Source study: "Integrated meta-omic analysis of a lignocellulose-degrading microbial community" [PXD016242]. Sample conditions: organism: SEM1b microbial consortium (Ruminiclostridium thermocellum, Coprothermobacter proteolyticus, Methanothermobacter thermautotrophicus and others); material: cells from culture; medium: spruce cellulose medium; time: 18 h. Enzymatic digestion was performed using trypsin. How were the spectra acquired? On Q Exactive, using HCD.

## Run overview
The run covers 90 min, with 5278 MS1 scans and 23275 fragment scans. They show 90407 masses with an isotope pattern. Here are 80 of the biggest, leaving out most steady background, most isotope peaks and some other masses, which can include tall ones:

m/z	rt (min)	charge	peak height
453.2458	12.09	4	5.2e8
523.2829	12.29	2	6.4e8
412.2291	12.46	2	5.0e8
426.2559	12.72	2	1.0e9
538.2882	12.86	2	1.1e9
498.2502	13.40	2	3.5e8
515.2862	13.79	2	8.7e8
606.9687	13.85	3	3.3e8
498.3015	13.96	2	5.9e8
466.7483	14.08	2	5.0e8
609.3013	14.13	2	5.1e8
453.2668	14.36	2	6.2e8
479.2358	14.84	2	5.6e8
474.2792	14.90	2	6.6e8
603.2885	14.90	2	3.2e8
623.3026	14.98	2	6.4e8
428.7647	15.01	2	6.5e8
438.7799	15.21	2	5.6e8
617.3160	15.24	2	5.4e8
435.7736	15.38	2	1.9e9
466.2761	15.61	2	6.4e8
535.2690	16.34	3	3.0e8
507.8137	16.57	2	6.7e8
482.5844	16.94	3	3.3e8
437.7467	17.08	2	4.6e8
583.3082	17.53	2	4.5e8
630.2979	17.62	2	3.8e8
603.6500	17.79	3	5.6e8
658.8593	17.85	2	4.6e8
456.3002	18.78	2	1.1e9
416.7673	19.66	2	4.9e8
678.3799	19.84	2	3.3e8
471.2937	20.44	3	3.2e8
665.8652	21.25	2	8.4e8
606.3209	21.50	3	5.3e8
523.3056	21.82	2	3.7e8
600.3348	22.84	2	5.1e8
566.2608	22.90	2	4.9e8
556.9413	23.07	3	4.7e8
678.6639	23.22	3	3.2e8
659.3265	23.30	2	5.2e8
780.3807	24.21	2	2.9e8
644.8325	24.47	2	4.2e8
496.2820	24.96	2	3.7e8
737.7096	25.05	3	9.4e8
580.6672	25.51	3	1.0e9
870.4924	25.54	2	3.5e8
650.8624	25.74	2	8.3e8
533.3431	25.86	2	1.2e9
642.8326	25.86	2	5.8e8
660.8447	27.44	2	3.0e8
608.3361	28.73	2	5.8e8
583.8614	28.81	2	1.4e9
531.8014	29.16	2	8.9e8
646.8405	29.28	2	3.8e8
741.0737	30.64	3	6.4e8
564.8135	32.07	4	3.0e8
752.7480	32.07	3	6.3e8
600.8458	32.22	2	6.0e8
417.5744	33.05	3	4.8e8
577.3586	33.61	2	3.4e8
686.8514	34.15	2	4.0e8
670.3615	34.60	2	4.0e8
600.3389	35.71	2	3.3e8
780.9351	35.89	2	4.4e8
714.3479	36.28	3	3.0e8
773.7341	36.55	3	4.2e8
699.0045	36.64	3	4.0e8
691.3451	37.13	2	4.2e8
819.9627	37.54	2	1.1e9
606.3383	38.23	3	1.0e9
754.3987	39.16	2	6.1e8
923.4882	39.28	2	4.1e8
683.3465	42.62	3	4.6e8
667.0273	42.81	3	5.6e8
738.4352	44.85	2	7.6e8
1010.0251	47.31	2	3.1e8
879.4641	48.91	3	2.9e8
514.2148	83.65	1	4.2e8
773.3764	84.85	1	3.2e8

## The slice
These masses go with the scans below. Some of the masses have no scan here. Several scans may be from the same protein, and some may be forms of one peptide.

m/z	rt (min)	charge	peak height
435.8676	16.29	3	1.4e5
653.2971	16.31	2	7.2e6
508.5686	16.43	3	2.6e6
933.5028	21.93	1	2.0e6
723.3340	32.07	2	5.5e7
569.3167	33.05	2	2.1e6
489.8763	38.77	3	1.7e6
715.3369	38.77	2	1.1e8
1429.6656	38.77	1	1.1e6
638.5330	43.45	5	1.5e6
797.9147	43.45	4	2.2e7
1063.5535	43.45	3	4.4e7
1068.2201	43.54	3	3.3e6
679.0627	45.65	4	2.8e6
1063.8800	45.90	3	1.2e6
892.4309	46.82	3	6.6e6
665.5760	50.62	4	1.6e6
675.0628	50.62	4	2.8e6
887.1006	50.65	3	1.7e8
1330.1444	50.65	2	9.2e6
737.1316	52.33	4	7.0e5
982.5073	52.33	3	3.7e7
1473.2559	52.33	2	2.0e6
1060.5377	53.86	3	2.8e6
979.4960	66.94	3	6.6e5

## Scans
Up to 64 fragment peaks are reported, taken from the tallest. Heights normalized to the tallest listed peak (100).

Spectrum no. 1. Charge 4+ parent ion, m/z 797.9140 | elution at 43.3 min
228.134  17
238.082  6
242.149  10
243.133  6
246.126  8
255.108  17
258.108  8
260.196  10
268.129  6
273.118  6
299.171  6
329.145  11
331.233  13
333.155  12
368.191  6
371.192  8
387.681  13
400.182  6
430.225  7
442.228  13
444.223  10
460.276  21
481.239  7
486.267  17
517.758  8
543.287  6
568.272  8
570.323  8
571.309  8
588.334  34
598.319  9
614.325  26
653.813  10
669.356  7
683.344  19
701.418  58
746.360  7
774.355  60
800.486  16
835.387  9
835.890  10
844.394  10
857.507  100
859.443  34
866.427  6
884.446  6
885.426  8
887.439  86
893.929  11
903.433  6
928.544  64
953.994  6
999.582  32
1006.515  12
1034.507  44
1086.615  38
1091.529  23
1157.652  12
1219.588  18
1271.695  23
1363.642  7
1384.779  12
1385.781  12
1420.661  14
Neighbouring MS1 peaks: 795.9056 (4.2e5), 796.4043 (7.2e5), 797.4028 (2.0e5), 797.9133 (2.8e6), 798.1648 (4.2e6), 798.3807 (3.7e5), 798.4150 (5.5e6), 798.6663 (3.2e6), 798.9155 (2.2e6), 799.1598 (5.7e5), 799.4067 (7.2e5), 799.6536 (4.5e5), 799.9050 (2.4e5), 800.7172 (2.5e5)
Likeliest peptide: SRLEGAC[Carbamidomethyl]IFGQSGGPTSVINASAAGVIQEALK [0.99]
Peak assignments:
260.196  y2 +LK
331.233  y3 +A
460.276  y4 +E
588.334  y5 +Q
701.418  y6 +I
800.486  y7 +V
857.507  y8 +G
928.544  y9 +A
999.582  y10 +A
1086.615  y11 +S
1157.652  y12 +A
1271.695  y13 +N
1384.779  y14 +I
486.267  b4
543.287  b5 +G
614.325  b6 +A
774.355  b7 +C[Carbamidomethyl]
387.681  b7^2
887.439  b8 +I
444.223  b8^2
1034.507  b9 +F
517.758  b9^2
1091.529  b10 +G
1219.588  b11 +Q
653.813  b12^2 +S
1363.642  b13 +G
1420.661  b14 +G
570.323  y5-18
571.309  y5-17
844.394  b17-18^2
893.929  b18-18^2
746.360  a7
859.443  a8
1006.515  a9
228.134  int. IN
242.149  int. IQ
243.133  int. LE
255.108  int. GQS-18
258.108  int. QE
273.118  int. GQS
299.171  int. INA
329.145  int. QEA
333.155  int. FGQ
371.192  int. IQE
442.228  int. IQEA
1385.781  y14+i

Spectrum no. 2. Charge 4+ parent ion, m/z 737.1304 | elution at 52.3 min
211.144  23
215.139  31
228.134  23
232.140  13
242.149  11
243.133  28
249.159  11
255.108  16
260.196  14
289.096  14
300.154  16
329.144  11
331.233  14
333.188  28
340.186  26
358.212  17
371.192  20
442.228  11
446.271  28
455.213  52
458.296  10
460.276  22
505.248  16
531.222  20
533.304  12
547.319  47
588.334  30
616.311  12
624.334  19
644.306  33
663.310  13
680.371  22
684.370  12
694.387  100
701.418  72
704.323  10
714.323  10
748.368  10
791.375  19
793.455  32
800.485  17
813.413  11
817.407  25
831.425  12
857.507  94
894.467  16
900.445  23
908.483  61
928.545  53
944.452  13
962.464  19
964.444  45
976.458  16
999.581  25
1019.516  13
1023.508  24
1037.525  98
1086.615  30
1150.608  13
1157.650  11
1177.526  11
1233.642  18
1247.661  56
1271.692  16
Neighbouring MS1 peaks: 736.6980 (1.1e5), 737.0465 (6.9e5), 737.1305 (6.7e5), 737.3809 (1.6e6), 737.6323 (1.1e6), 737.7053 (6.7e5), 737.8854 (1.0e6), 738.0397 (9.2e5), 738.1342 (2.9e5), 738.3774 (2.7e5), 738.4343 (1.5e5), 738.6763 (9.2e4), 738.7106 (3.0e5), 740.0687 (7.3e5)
Compared with scan 1, the neutral mass is about 243.13 Da lighter. The peaks in common include scan 1's y6, y7, y8, y9, y10, y11, y12 and y13. Moved by the same mass: scan 1's b4 to 243.133 (b2 here), b5 to 300.154 (b3 here), b6 to 371.192 (b4 here), b7 to 531.222 (b5 here), b8 to 644.306 (b6 here).
Likeliest peptide: LEGAC[Carbamidomethyl]IFGQSGGPTSVINASAAGVIQEALK [0.99]
Peak assignments:
260.196  y2 +LK
331.233  y3 +A
460.276  y4 +E
588.334  y5 +Q
701.418  y6 +I
800.485  y7 +V
857.507  y8 +G
928.545  y9 +A
999.581  y10 +A
1086.615  y11 +S
1157.650  y12 +A
1271.692  y13 +N
243.133  b2 +LE
300.154  b3 +G
371.192  b4 +A
531.222  b5 +C[Carbamidomethyl]
644.306  b6 +I
791.375  b7 +F
976.458  b9 +GQ
1177.526  b12 +SGG
215.139  a2
616.311  a6
228.134  int. AGV
289.096  int. GAC[Carbamidomethyl]
329.144  int. QEA
442.228  int. IQEA
Likely also present: DTDKPFLM[Oxidation]PIEDVFTITGR [z=3] - y2 232.140, y3 333.188, y4 446.271, y5 547.319, y6 694.387, b6 704.323, y7 793.455, b7 817.407, y8 908.483, b8 964.444, y9 1037.525, y10 1150.608, y11 1247.661

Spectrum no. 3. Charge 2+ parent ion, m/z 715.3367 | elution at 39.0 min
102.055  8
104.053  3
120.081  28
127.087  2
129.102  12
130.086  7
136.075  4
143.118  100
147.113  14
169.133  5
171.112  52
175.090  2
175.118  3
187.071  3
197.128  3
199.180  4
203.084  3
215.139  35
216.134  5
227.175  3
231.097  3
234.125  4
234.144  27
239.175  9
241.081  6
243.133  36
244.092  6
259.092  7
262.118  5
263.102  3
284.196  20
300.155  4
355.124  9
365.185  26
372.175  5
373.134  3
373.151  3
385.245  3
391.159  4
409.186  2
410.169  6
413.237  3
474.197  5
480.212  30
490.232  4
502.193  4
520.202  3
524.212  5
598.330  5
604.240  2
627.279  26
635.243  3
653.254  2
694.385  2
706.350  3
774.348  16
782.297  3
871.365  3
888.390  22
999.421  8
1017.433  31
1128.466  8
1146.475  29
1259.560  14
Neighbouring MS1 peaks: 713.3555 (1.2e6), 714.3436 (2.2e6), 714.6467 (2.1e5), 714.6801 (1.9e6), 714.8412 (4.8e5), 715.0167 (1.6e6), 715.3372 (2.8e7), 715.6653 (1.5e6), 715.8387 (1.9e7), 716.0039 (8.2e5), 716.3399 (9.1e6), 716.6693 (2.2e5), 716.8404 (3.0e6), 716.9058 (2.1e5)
Likeliest peptide: GILEENFFDMSK [0.99]
Peak assignments:
147.113  y1 +K
234.144  y2 +S
365.185  y3 +M
480.212  y4 +D
627.279  y5 +F
774.348  y6 +F
888.390  y7 +N
1017.433  y8 +E
1146.475  y9 +E
1259.560  y10 +L
171.112  b2 +GI
284.196  b3 +L
413.237  b4 +E
129.102  y1-18
130.086  y1-17
216.134  y2-18
871.365  y7-17
999.421  y8-18
1128.466  y9-18
143.118  a2
385.245  a4
199.180  int. IL-28
215.139  int. LE-28
227.175  int. IL
231.097  int. EE-28
234.125  int. NF-28
241.081  int. EE-18
243.133  int. LE
244.092  int. EN
259.092  int. EE
262.118  int. NF
263.102  int. FD
355.124  int. EEN-18
372.175  int. LEE
373.134  int. EEN
373.151  int. ENF-18
391.159  int. ENF
409.186  int. NFF
410.169  int. FFD
520.202  int. EENF
524.212  int. NFFD
102.055  immonium E
104.053  immonium M
120.081  immonium F

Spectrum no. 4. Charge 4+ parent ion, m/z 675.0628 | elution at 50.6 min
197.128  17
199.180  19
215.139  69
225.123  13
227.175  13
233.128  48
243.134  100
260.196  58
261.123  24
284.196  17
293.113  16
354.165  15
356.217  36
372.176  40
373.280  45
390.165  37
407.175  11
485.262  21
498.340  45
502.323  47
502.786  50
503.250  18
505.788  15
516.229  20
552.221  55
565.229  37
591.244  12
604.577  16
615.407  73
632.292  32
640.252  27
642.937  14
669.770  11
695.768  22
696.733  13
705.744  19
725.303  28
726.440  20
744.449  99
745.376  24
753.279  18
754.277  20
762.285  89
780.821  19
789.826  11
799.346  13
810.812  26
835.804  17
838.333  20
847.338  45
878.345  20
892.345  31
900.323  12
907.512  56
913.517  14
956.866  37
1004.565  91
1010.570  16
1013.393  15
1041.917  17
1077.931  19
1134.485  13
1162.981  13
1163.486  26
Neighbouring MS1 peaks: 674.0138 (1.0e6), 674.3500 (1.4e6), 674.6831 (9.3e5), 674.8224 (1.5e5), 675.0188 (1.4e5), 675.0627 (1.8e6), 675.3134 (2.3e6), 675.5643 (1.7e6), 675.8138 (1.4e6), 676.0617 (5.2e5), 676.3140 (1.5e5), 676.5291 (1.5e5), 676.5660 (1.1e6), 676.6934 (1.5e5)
Likeliest peptide: GILEENFFDMSKEDPYELELLK, carrying a calcium ion in place of two protons (+37.947 Da) at an undetermined site [0.40]; or anything else [0.60]
Peak assignments:
260.196  y2 +LK
373.280  y3 +L
502.323  y4 +E
615.407  y5 +L
744.449  y6 +E
907.512  y7 +Y
1004.565  y8 +P
502.786  y8^2
284.196  b3 +GIL
725.303  b12^2
789.826  b13^2 +E
847.338  b14^2 +D
1041.917  b17^2 +PYE
1162.981  b19^2 +LE
726.440  y6-18
1134.485  y18-17^2
780.821  b13-18^2
838.333  b14-18^2
354.165  int. ELE-18
356.217  int. ILE
372.176  int. ELE
390.165  int. PYE
485.262  int. ELEL
503.250  int. PYEL
632.292  int. PYELE
745.376  int. PYELEL
1163.486  b19^2+i

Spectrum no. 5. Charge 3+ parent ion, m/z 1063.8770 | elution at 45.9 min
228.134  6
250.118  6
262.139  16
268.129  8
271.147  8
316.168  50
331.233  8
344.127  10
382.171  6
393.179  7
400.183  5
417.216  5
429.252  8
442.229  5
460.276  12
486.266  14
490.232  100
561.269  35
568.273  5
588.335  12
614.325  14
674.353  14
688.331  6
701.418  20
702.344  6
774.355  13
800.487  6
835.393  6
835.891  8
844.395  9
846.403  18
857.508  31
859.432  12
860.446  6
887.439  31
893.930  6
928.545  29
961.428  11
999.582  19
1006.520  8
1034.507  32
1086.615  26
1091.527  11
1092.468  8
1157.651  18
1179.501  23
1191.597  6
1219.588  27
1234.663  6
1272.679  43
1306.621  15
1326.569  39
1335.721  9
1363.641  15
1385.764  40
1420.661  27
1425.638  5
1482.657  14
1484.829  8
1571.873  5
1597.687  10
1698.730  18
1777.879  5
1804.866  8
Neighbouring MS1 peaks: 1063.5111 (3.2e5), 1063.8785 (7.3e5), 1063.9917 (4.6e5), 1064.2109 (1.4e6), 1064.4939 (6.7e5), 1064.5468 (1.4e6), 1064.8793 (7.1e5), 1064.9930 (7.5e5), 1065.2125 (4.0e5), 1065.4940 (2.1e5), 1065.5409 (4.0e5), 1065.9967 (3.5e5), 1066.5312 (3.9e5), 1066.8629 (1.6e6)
Relative to scan 1, this peptide measures about 0.98 Da heavier. The peaks in common include that scan's y5, y6, y7, y8, y9, y10, y11 and y12. Moved by the same mass: scan 1's y13 to 1272.679, y14 to 1385.764.
Likeliest peptide: SRLEGAC[Carbamidomethyl]IFGQSGGPTSVIN[Deamidated]ASAAGVIQEALK [0.99]
Peak assignments:
331.233  y3 +ALK
460.276  y4 +E
588.335  y5 +Q
701.418  y6 +I
800.487  y7 +V
857.508  y8 +G
928.545  y9 +A
999.582  y10 +A
1086.615  y11 +S
1157.651  y12 +A
1272.679  y13 +N[Deamidated]
1385.764  y14 +I
1484.829  y15 +V
1571.873  y16 +S
486.266  b4
614.325  b6 +GA
774.355  b7 +C[Carbamidomethyl]
887.439  b8 +I
1034.507  b9 +F
1091.527  b10 +G
1219.588  b11 +Q
1306.621  b12 +S
1363.641  b13 +G
1420.661  b14 +G
1804.866  b18
844.395  b17-18^2
893.930  b18-18^2
1191.597  a11
228.134  int. AGV
442.229  int. IQEA

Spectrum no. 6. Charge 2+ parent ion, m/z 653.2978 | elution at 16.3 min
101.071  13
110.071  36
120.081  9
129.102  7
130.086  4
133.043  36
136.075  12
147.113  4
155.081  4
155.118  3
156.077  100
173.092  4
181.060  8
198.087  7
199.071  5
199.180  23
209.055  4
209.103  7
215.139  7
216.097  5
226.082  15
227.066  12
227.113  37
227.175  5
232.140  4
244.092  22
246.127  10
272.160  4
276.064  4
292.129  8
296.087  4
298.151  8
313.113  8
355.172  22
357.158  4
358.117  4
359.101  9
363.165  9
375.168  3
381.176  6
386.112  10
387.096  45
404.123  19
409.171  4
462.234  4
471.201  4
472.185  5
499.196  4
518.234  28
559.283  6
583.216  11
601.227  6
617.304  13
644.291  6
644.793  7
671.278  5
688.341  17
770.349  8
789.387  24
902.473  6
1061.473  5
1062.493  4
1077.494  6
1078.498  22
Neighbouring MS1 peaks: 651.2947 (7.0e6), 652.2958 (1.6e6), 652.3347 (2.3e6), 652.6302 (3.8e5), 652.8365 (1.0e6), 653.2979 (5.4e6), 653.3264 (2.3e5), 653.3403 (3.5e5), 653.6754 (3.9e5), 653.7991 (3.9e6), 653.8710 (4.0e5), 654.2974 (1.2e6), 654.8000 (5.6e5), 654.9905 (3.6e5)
Likeliest peptide: QDC[Carbamidomethyl]ITAVYGAAH [0.99]
Peak assignments:
156.077  y1 +H
227.113  y2 +A
298.151  y3 +A
355.172  y4 +G
518.234  y5 +Y
617.304  y6 +V
688.341  y7 +A
789.387  y8 +T
902.473  y9 +I
1062.493  y10 +C[Carbamidomethyl]
244.092  b2 +QD
404.123  b3 +C[Carbamidomethyl]
209.103  y2-18
226.082  b2-18
227.066  b2-17
386.112  b3-18
387.096  b3-17
499.196  b4-18
601.227  b5-17
671.278  b6-18
770.349  b7-18
1061.473  b10-18
101.071  a1
216.097  a2
644.291  precursor-18^2
155.081  int. TA-18
173.092  int. TA
215.139  int. IT
272.160  int. TAV
276.064  int. DC[Carbamidomethyl]
292.129  int. YGA
357.158  int. C[Carbamidomethyl]IT-18
363.165  int. YGAA
375.168  int. C[Carbamidomethyl]IT
110.071  immonium H
133.043  immonium C(cam)
136.075  immonium Y
644.793  precursor-18^2+i

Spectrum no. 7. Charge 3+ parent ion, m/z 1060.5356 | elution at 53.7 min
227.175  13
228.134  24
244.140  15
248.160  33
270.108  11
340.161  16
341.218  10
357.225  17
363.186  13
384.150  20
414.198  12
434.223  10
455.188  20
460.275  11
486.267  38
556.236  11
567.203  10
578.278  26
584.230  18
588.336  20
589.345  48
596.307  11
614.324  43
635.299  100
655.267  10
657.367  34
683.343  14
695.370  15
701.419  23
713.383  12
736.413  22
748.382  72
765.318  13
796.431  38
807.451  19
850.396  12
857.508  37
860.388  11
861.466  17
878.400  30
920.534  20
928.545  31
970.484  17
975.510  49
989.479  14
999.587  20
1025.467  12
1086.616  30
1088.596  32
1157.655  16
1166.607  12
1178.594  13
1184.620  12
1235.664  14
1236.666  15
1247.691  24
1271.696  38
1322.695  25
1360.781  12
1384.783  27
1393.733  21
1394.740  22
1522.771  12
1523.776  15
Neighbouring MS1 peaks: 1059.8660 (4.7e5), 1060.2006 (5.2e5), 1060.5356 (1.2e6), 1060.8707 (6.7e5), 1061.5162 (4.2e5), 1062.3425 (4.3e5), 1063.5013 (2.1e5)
Against scan 1, the neutral mass is about 9.04 Da lighter. Shared peaks include scan 1's y6, y8, y9, y10, y11, y12, y13 and y14. Moved by the same mass: that scan's b7 to 765.318, b8 to 878.400, b9 to 1025.467.
Likeliest peptide: SRLEGAC[Trioxidation]IFGQSGGPTSVINASAAGVIQEALK [0.90]
Peak assignments:
460.275  y4
588.336  y5 +Q
701.419  y6 +I
857.508  y8 +GV
928.545  y9 +A
999.587  y10 +A
1086.616  y11 +S
1157.655  y12 +A
1271.696  y13 +N
1384.783  y14 +I
244.140  b2 +SR
357.225  b3 +L
486.267  b4 +E
614.324  b6 +GA
765.318  b7 +C[Trioxidation]
878.400  b8 +I
1025.467  b9 +F
860.388  b8-18
228.134  int. AGV
341.218  int. VIQ

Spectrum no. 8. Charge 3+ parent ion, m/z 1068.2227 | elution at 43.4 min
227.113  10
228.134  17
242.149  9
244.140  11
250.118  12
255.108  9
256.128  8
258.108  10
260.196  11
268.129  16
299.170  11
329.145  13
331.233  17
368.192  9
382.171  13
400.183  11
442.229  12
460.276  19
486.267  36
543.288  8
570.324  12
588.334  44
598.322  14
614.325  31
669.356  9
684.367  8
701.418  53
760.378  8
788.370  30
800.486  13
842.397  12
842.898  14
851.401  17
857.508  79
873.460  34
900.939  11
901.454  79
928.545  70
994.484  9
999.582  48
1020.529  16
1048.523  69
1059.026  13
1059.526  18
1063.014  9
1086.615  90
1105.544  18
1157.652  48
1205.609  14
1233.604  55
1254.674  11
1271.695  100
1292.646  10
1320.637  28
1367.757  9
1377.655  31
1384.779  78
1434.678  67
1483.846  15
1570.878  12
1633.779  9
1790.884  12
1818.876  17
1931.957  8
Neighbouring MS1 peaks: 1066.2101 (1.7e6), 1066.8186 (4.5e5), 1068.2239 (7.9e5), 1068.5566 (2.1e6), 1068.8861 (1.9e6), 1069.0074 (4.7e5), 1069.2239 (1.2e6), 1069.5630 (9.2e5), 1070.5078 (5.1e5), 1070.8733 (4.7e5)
Against scan 1, this peptide measures about 14.02 Da heavier. Recurring here: scan 1's y7, y8, y9, y10, y11, y12, y13 and y14. Moved by the same mass: scan 1's b7 to 788.370, b8 to 901.454, b9 to 1048.523, b10 to 1105.544, b11 to 1233.604.
Likeliest peptide: SRLEGAC[Propionamide]IFGQSGGPTSVINASAAGVIQEALK [0.90]
Peak assignments:
260.196  y2 +LK
331.233  y3 +A
460.276  y4 +E
588.334  y5 +Q
701.418  y6 +I
800.486  y7 +V
857.508  y8 +G
928.545  y9 +A
999.582  y10 +A
1086.615  y11 +S
1157.652  y12 +A
1271.695  y13 +N
1384.779  y14 +I
1483.846  y15 +V
1570.878  y16 +S
244.140  b2 +SR
486.267  b4 +LE
543.288  b5 +G
614.325  b6 +A
788.370  b7 +C[Propionamide]
901.454  b8 +I
1048.523  b9 +F
1105.544  b10 +G
1233.604  b11 +Q
1320.637  b12 +S
1377.655  b13 +G
1434.678  b14 +G
1818.876  b18
1931.957  b19 +I
1059.026  b21^2 +NA
570.324  y5-18
1254.674  y13-17
1367.757  y14-17
227.113  b2-17
442.229  b8-18^2
851.401  b17-18^2
900.939  b18-18^2
760.378  a7
873.460  a8
1020.529  a9
1205.609  a11
1292.646  a12
1790.884  a18
228.134  int. IN
242.149  int. IQ
256.128  int. GPT
258.108  int. QE
299.170  int. INA
329.145  int. QEA
1059.526  b21^2+i

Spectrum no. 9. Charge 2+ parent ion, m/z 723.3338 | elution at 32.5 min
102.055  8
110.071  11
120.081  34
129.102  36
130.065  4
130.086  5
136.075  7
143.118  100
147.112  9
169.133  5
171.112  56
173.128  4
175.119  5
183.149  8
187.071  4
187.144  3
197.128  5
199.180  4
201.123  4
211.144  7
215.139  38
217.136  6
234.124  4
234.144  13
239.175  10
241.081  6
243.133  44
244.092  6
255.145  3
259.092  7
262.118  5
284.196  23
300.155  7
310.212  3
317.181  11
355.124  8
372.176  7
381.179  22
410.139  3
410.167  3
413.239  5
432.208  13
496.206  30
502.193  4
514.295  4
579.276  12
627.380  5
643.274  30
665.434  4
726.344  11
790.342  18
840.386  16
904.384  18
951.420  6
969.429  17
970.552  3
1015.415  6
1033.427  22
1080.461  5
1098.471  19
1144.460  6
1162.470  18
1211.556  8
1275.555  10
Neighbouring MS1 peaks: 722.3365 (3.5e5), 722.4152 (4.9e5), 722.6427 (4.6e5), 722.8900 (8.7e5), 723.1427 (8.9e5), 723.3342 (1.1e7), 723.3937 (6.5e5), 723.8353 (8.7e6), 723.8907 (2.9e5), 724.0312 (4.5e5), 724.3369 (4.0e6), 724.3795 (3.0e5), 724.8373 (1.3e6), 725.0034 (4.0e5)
Against scan 3, the neutral mass is about 15.99 Da heavier. The peaks in common include that scan's b2, b3, b4, y1 and y2. Moved by the same mass: that scan's y3 to 381.179, y4 to 496.206, y5 to 643.274, y6 to 790.342, y7 to 904.384.
Likeliest peptide: GILEENFFDM[Oxidation]SK [0.99]
Peak assignments:
147.112  y1 +K
234.144  y2 +S
381.179  y3 +M[Oxidation]
496.206  y4 +D
643.274  y5 +F
790.342  y6 +F
904.384  y7 +N
1033.427  y8 +E
1162.470  y9 +E
1275.555  y10 +L
171.112  b2 +GI
284.196  b3 +L
413.239  b4 +E
129.102  y1-18
130.086  y1-17
317.181  y3-64
432.208  y4-64
579.276  y5-64
726.344  y6-64
840.386  y7-64
969.429  y8-64
1015.415  y8-18
1098.471  y9-64
1144.460  y9-18
1211.556  y10-64
143.118  a2
215.139  int. LE-28
234.124  int. NF-28
241.081  int. EE-18
243.133  int. LE
244.092  int. EN
259.092  int. EE
262.118  int. NF
372.176  int. LEE
410.139  int. FDM[Oxidation]
410.167  int. FFD
102.055  immonium E
120.081  immonium F

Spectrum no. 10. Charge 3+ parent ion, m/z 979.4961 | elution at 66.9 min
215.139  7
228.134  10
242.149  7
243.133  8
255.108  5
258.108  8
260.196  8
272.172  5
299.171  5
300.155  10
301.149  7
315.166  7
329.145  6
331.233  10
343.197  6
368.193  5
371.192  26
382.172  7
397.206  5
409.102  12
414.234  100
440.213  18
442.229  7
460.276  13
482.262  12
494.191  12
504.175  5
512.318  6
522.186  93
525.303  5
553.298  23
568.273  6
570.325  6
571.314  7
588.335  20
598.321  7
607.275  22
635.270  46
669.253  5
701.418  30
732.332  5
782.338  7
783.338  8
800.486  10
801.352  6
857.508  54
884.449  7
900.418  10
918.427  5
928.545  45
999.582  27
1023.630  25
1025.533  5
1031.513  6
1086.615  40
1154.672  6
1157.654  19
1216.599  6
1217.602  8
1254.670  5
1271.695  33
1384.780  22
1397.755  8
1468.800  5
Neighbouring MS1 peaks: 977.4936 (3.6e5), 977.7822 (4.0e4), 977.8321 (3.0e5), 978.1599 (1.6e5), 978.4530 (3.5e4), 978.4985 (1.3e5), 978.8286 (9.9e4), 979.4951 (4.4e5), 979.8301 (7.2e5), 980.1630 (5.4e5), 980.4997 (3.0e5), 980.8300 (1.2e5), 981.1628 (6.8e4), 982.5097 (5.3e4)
Compared with scan 2, this peptide measures about 9.03 Da lighter. The peaks in common include that scan's y6, y7, y8, y9, y10, y11, y12 and y13. Shifted by that mass: scan 2's b5 to 522.186, b6 to 635.270, b7 to 782.338.
Likeliest peptide: LEGAC[Trioxidation]IFGQSGGPTSVINASAAGVIQEALK [0.90]
Peak assignments:
260.196  y2 +LK
331.233  y3 +A
460.276  y4 +E
588.335  y5 +Q
701.418  y6 +I
800.486  y7 +V
857.508  y8 +G
928.545  y9 +A
999.582  y10 +A
1086.615  y11 +S
1157.654  y12 +A
1271.695  y13 +N
1384.780  y14 +I
243.133  b2 +LE
300.155  b3 +G
371.192  b4 +A
522.186  b5 +C[Trioxidation]
635.270  b6 +I
782.338  b7 +F
570.325  y5-18
1254.670  y13-17
504.175  b5-18
215.139  a2
343.197  a4
494.191  a5
607.275  a6
228.134  int. IN
242.149  int. IQ
258.108  int. QE
299.171  int. INA
301.149  int. ASAA
329.145  int. QEA
409.102  int. EGAC[Trioxidation]
414.234  int. SVIN
442.229  int. IQEA

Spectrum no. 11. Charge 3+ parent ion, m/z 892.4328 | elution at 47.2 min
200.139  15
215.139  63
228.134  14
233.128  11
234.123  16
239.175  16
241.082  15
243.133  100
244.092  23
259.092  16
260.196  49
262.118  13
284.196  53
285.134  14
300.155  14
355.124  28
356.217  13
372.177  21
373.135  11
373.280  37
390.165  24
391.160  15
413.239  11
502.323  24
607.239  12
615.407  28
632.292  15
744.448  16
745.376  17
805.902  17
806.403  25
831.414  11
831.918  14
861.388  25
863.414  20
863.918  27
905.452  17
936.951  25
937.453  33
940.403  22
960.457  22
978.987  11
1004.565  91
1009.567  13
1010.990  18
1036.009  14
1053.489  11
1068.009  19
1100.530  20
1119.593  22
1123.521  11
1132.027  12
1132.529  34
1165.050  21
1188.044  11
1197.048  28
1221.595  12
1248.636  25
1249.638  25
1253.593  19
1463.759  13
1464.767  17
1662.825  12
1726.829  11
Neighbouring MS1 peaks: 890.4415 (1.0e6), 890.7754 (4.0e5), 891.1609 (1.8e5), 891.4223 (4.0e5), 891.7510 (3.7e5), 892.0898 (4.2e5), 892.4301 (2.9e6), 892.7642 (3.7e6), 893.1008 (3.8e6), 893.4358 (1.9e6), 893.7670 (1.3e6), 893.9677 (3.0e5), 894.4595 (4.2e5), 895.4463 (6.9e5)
Compared with scan 9, this peptide measures about 1229.62 Da heavier. Recurring here: scan 9's b3 and b4. Moved by the same mass: scan 9's y2 to 1463.759 (y12 here).
Likeliest peptide: GILEENFFDM[Oxidation]SKEDPYELELLK [0.99]
Peak assignments:
260.196  y2 +LK
373.280  y3 +L
502.323  y4 +E
615.407  y5 +L
744.448  y6 +E
1004.565  y8 +PY
1119.593  y9 +D
1248.636  y10 +E
1463.759  y12 +SK
805.902  y13^2 +M[Oxidation]
863.414  y14^2 +D
936.951  y15^2 +F
1132.027  y18^2 +ENF
284.196  b3 +GIL
413.239  b4 +E
831.414  y14-64^2
1123.521  y18-17^2
1188.044  y19-17^2
355.124  int. EEN-18
356.217  int. ILE
372.177  int. LEE
373.135  int. EEN
390.165  int. PYE
391.160  int. ENF
632.292  int. PYELE
745.376  int. PYELEL
806.403  y13^2+i
831.918  y14-64^2+i
863.918  y14^2+i
937.453  y15^2+i
1249.638  y10+i
1464.767  y12+i
Likely also present: FHSFVNEVIGDYNTLSDEEFWK [z=3] - b2 285.134, b7 861.388, y7 940.403, b8 960.457, y8 1053.489

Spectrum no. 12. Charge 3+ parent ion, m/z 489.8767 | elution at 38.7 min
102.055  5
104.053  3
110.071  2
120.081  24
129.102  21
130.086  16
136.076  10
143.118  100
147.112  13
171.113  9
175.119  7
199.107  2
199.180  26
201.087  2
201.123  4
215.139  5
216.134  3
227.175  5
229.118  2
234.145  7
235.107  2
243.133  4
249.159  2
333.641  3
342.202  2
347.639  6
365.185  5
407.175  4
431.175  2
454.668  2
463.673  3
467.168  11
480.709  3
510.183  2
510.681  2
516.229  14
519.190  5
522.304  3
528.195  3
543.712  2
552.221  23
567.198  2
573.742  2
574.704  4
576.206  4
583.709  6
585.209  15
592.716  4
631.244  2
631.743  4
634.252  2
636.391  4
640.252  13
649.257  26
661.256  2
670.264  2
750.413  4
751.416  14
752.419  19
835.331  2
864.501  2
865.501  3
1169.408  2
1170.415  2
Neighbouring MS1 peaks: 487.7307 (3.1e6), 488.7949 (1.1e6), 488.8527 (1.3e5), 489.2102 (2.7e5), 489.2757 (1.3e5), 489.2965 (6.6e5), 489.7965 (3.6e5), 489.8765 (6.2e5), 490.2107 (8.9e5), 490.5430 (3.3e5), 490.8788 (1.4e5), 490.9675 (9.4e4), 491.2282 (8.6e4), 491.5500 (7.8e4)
Compared with scan 3, the neutral mass is about 37.95 Da heavier. Shared peaks include that scan's b2, y1, y2 and y3.
Likeliest peptide: GILEENFFDMSK plus a calcium ion in place of two protons (+37.947 Da), site not determined [0.90]
Peak assignments:
147.112  y1 +K
234.145  y2 +S
365.185  y3 +M
528.195  y8^2
592.716  y9^2 +E
649.257  y10^2 +L
171.113  b2 +GI
129.102  y1-18
130.086  y1-17
216.134  y2-18
519.190  y8-18^2
583.709  y9-18^2
640.252  y10-18^2
143.118  a2
199.180  int. IL-28
215.139  int. LE-28
227.175  int. IL
243.133  int. LE
102.055  immonium E
104.053  immonium M
120.081  immonium F

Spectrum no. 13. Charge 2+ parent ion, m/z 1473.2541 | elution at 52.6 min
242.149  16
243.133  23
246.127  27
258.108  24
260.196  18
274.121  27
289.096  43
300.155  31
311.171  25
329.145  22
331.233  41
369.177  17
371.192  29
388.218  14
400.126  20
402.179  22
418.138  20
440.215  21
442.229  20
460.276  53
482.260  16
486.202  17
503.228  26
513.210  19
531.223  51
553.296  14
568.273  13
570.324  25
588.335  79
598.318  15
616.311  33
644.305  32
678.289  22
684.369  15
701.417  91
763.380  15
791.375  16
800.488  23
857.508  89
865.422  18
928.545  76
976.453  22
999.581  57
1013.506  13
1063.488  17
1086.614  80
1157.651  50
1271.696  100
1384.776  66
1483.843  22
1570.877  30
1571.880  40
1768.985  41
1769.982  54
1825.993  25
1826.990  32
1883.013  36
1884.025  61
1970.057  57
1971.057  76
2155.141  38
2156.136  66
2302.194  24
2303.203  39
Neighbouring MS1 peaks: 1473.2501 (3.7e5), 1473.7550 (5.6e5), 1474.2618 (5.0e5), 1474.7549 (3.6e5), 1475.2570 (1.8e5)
Same neutral mass as scan 2, at another charge and at about the same time. Shared peaks include scan 2's y6, y7, y8, y9, y10, y11, y12 and y13.
Likeliest peptide: LEGAC[Carbamidomethyl]IFGQSGGPTSVINASAAGVIQEALK [0.99]
Peak assignments:
260.196  y2 +LK
331.233  y3 +A
460.276  y4 +E
588.335  y5 +Q
701.417  y6 +I
800.488  y7 +V
857.508  y8 +G
928.545  y9 +A
999.581  y10 +A
1086.614  y11 +S
1157.651  y12 +A
1271.696  y13 +N
1384.776  y14 +I
1483.843  y15 +V
1570.877  y16 +S
1768.985  y18 +PT
1825.993  y19 +G
1883.013  y20 +G
1970.057  y21 +S
2155.141  y23 +GQ
2302.194  y24 +F
243.133  b2 +LE
300.155  b3 +G
371.192  b4 +A
531.223  b5 +C[Carbamidomethyl]
644.305  b6 +I
791.375  b7 +F
976.453  b9 +GQ
1063.488  b10 +S
570.324  y5-18
513.210  b5-18
503.228  a5
616.311  a6
763.380  a7
242.149  int. IQ
246.127  int. C[Carbamidomethyl]I-28
258.108  int. QE
274.121  int. C[Carbamidomethyl]I
289.096  int. GAC[Carbamidomethyl]
329.145  int. QEA
402.179  int. GAC[Carbamidomethyl]I
418.138  int. EGAC[Carbamidomethyl]
442.229  int. IQEA
1571.880  y16+i
1769.982  y18+i
1826.990  y19+i
1884.025  y20+i
1971.057  y21+i
2156.136  y23+i
2303.203  y24+i

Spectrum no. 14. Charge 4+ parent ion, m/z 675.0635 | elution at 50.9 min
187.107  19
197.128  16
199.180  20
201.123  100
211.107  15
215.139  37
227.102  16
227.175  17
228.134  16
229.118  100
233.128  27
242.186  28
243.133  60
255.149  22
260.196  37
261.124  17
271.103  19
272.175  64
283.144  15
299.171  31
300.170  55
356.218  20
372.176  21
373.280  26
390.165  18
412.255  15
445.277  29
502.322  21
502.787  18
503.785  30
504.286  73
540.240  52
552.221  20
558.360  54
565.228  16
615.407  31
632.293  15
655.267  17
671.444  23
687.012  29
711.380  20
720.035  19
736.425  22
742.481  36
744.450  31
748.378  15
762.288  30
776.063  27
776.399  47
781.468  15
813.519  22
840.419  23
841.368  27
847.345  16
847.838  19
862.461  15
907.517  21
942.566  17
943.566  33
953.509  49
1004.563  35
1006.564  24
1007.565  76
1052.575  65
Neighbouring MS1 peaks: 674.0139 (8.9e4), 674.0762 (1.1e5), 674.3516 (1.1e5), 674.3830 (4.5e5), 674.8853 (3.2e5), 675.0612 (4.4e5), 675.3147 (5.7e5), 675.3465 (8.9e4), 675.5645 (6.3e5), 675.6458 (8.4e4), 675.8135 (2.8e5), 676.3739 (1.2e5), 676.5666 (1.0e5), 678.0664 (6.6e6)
Likeliest peptide: GILEENFFDMSKEDPYELELLK plus a calcium ion in place of two protons (+37.947 Da), site not determined [0.40]; or anything else [0.60]
Peak assignments:
260.196  y2 +LK
373.280  y3 +L
502.322  y4 +E
615.407  y5 +L
744.450  y6 +E
907.517  y7 +Y
1004.563  y8 +P
502.787  y8^2
847.345  b14^2
242.186  y2-18

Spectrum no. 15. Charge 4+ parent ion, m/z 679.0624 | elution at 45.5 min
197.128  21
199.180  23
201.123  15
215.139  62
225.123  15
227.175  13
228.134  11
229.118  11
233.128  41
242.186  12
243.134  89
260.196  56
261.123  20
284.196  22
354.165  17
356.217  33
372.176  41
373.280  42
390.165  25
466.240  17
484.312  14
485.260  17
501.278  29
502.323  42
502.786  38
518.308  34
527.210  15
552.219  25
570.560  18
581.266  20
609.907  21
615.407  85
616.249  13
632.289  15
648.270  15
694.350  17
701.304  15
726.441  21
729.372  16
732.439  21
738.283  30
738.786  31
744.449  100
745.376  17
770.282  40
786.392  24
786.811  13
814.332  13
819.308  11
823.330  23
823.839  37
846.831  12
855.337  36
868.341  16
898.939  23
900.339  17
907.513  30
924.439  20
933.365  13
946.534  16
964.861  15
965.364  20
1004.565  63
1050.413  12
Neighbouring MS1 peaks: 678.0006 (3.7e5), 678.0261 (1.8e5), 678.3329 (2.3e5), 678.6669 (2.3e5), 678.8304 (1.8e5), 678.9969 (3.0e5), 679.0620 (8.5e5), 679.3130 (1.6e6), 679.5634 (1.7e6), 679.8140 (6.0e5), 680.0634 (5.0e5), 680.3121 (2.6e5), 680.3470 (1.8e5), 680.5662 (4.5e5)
Likeliest peptide: GILEENFFDM[Oxidation]SKEDPYELELLK plus a calcium ion in place of two protons (+37.947 Da), site not determined [0.40]; or anything else [0.60]
Peak assignments:
260.196  y2 +LK
373.280  y3 +L
502.323  y4 +E
615.407  y5 +L
744.449  y6 +E
907.513  y7 +Y
1004.565  y8 +P
502.786  y8^2
284.196  b3 +GIL
855.337  b14^2
242.186  y2-18
484.312  y4-18
726.441  y6-18
823.330  b7-18
846.831  b14-17^2
354.165  int. ELE-18
356.217  int. LEL
372.176  int. ELE
390.165  int. PYE
485.260  int. ELEL
632.289  int. PYELE
745.376  int. PYELEL

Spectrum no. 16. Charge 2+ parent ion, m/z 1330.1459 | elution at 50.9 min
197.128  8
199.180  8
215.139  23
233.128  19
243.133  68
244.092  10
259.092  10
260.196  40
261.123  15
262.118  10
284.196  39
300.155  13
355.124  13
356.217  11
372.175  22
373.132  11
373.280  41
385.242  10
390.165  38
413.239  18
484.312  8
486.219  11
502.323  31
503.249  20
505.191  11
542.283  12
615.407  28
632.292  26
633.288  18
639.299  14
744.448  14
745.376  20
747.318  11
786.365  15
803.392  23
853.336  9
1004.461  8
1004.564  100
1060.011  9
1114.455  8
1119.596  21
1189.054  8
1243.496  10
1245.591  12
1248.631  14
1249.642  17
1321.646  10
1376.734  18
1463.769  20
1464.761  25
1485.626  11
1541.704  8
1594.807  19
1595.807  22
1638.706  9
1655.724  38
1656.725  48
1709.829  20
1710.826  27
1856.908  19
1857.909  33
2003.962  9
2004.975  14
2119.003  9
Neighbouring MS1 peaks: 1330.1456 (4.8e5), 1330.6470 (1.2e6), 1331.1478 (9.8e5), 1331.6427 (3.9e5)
Compared with scan 11, the neutral mass is about 16.00 Da lighter. Recurring here: that scan's y3, y4, y5, y6, y8, y9, y10 and y12.
Likeliest peptide: GILEENFFDMSKEDPYELELLK [0.99]
Peak assignments:
260.196  y2 +LK
373.280  y3 +L
502.323  y4 +E
615.407  y5 +L
744.448  y6 +E
1004.564  y8 +PY
1119.596  y9 +D
1248.631  y10 +E
1376.734  y11 +K
1463.769  y12 +S
1594.807  y13 +M
1709.829  y14 +D
1856.908  y15 +F
2003.962  y16 +F
284.196  b3 +GIL
413.239  b4 +E
542.283  b5 +E
803.392  b7 +NF
1655.724  b14
484.312  y4-18
639.299  b6-17
786.365  b7-17
1638.706  b14-17
385.242  a4
215.139  int. LE-28
233.128  int. PY-28
243.133  int. LE
244.092  int. EN
259.092  int. EE
261.123  int. PY
262.118  int. NF
355.124  int. EEN-18
356.217  int. ILE
372.175  int. LEE
373.132  int. EEN
390.165  int. PYE
486.219  int. LEEN
503.249  int. PYEL
505.191  int. EDPY
632.292  int. PYELE
745.376  int. PYELEL
1249.642  y10+i
1464.761  y12+i
1595.807  y13+i
1656.725  b14+i
1710.826  y14+i
1857.909  y15+i
2004.975  y16+i

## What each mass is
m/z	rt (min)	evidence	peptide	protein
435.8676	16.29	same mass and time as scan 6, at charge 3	QDC[Carbamidomethyl]ITAVYGAAH	pfp
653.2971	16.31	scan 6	QDC[Carbamidomethyl]ITAVYGAAH	pfp
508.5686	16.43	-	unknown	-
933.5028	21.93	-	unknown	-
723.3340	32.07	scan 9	GILEENFFDM[Oxidation]SK	pfp
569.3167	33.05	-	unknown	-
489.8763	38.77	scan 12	GILEENFFDMSK plus a calcium ion in place of two protons (+37.947 Da), site not determined	pfp
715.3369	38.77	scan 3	GILEENFFDMSK	pfp
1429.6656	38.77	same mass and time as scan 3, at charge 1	GILEENFFDMSK	pfp
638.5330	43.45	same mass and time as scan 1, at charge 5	SRLEGAC[Carbamidomethyl]IFGQSGGPTSVINASAAGVIQEALK	pfp
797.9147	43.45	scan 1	SRLEGAC[Carbamidomethyl]IFGQSGGPTSVINASAAGVIQEALK	pfp
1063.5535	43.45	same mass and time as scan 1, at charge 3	SRLEGAC[Carbamidomethyl]IFGQSGGPTSVINASAAGVIQEALK	pfp
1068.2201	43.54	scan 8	SRLEGAC[Propionamide]IFGQSGGPTSVINASAAGVIQEALK	pfp
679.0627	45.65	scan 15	GILEENFFDM[Oxidation]SKEDPYELELLK, carrying a calcium ion in place of two protons (+37.947 Da) at an undetermined site (only a guess)	pfp, if the peptide is right
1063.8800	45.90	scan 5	SRLEGAC[Carbamidomethyl]IFGQSGGPTSVIN[Deamidated]ASAAGVIQEALK	pfp
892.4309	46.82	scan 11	GILEENFFDM[Oxidation]SKEDPYELELLK	pfp
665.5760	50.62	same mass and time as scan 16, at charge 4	GILEENFFDMSKEDPYELELLK	pfp
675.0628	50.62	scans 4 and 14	GILEENFFDMSKEDPYELELLK and a calcium ion in place of two protons (+37.947 Da), position not fixed by the fragments (only a guess)	pfp, if the peptide is right
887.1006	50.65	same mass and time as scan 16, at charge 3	GILEENFFDMSKEDPYELELLK	pfp
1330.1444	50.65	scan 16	GILEENFFDMSKEDPYELELLK	pfp
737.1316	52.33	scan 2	LEGAC[Carbamidomethyl]IFGQSGGPTSVINASAAGVIQEALK	pfp
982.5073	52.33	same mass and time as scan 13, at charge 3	LEGAC[Carbamidomethyl]IFGQSGGPTSVINASAAGVIQEALK	pfp
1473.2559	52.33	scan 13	LEGAC[Carbamidomethyl]IFGQSGGPTSVINASAAGVIQEALK	pfp
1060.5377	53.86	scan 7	SRLEGAC[Trioxidation]IFGQSGGPTSVINASAAGVIQEALK	pfp
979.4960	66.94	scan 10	LEGAC[Trioxidation]IFGQSGGPTSVINASAAGVIQEALK	pfp

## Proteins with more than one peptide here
- Scans 1, 2, 3, 5, 6, 7, 8, 9, 10, 11, 12, 13 and 16: 5 peptides of Pyrophosphate--fructose 6-phosphate 1-phosphotransferase (pfp, A3DCA6, Acetivibrio thermocellus). These scans cover residues 2-45 and 49-70 of its 415 residues. Scans 4, 14 and 15 may belong here too.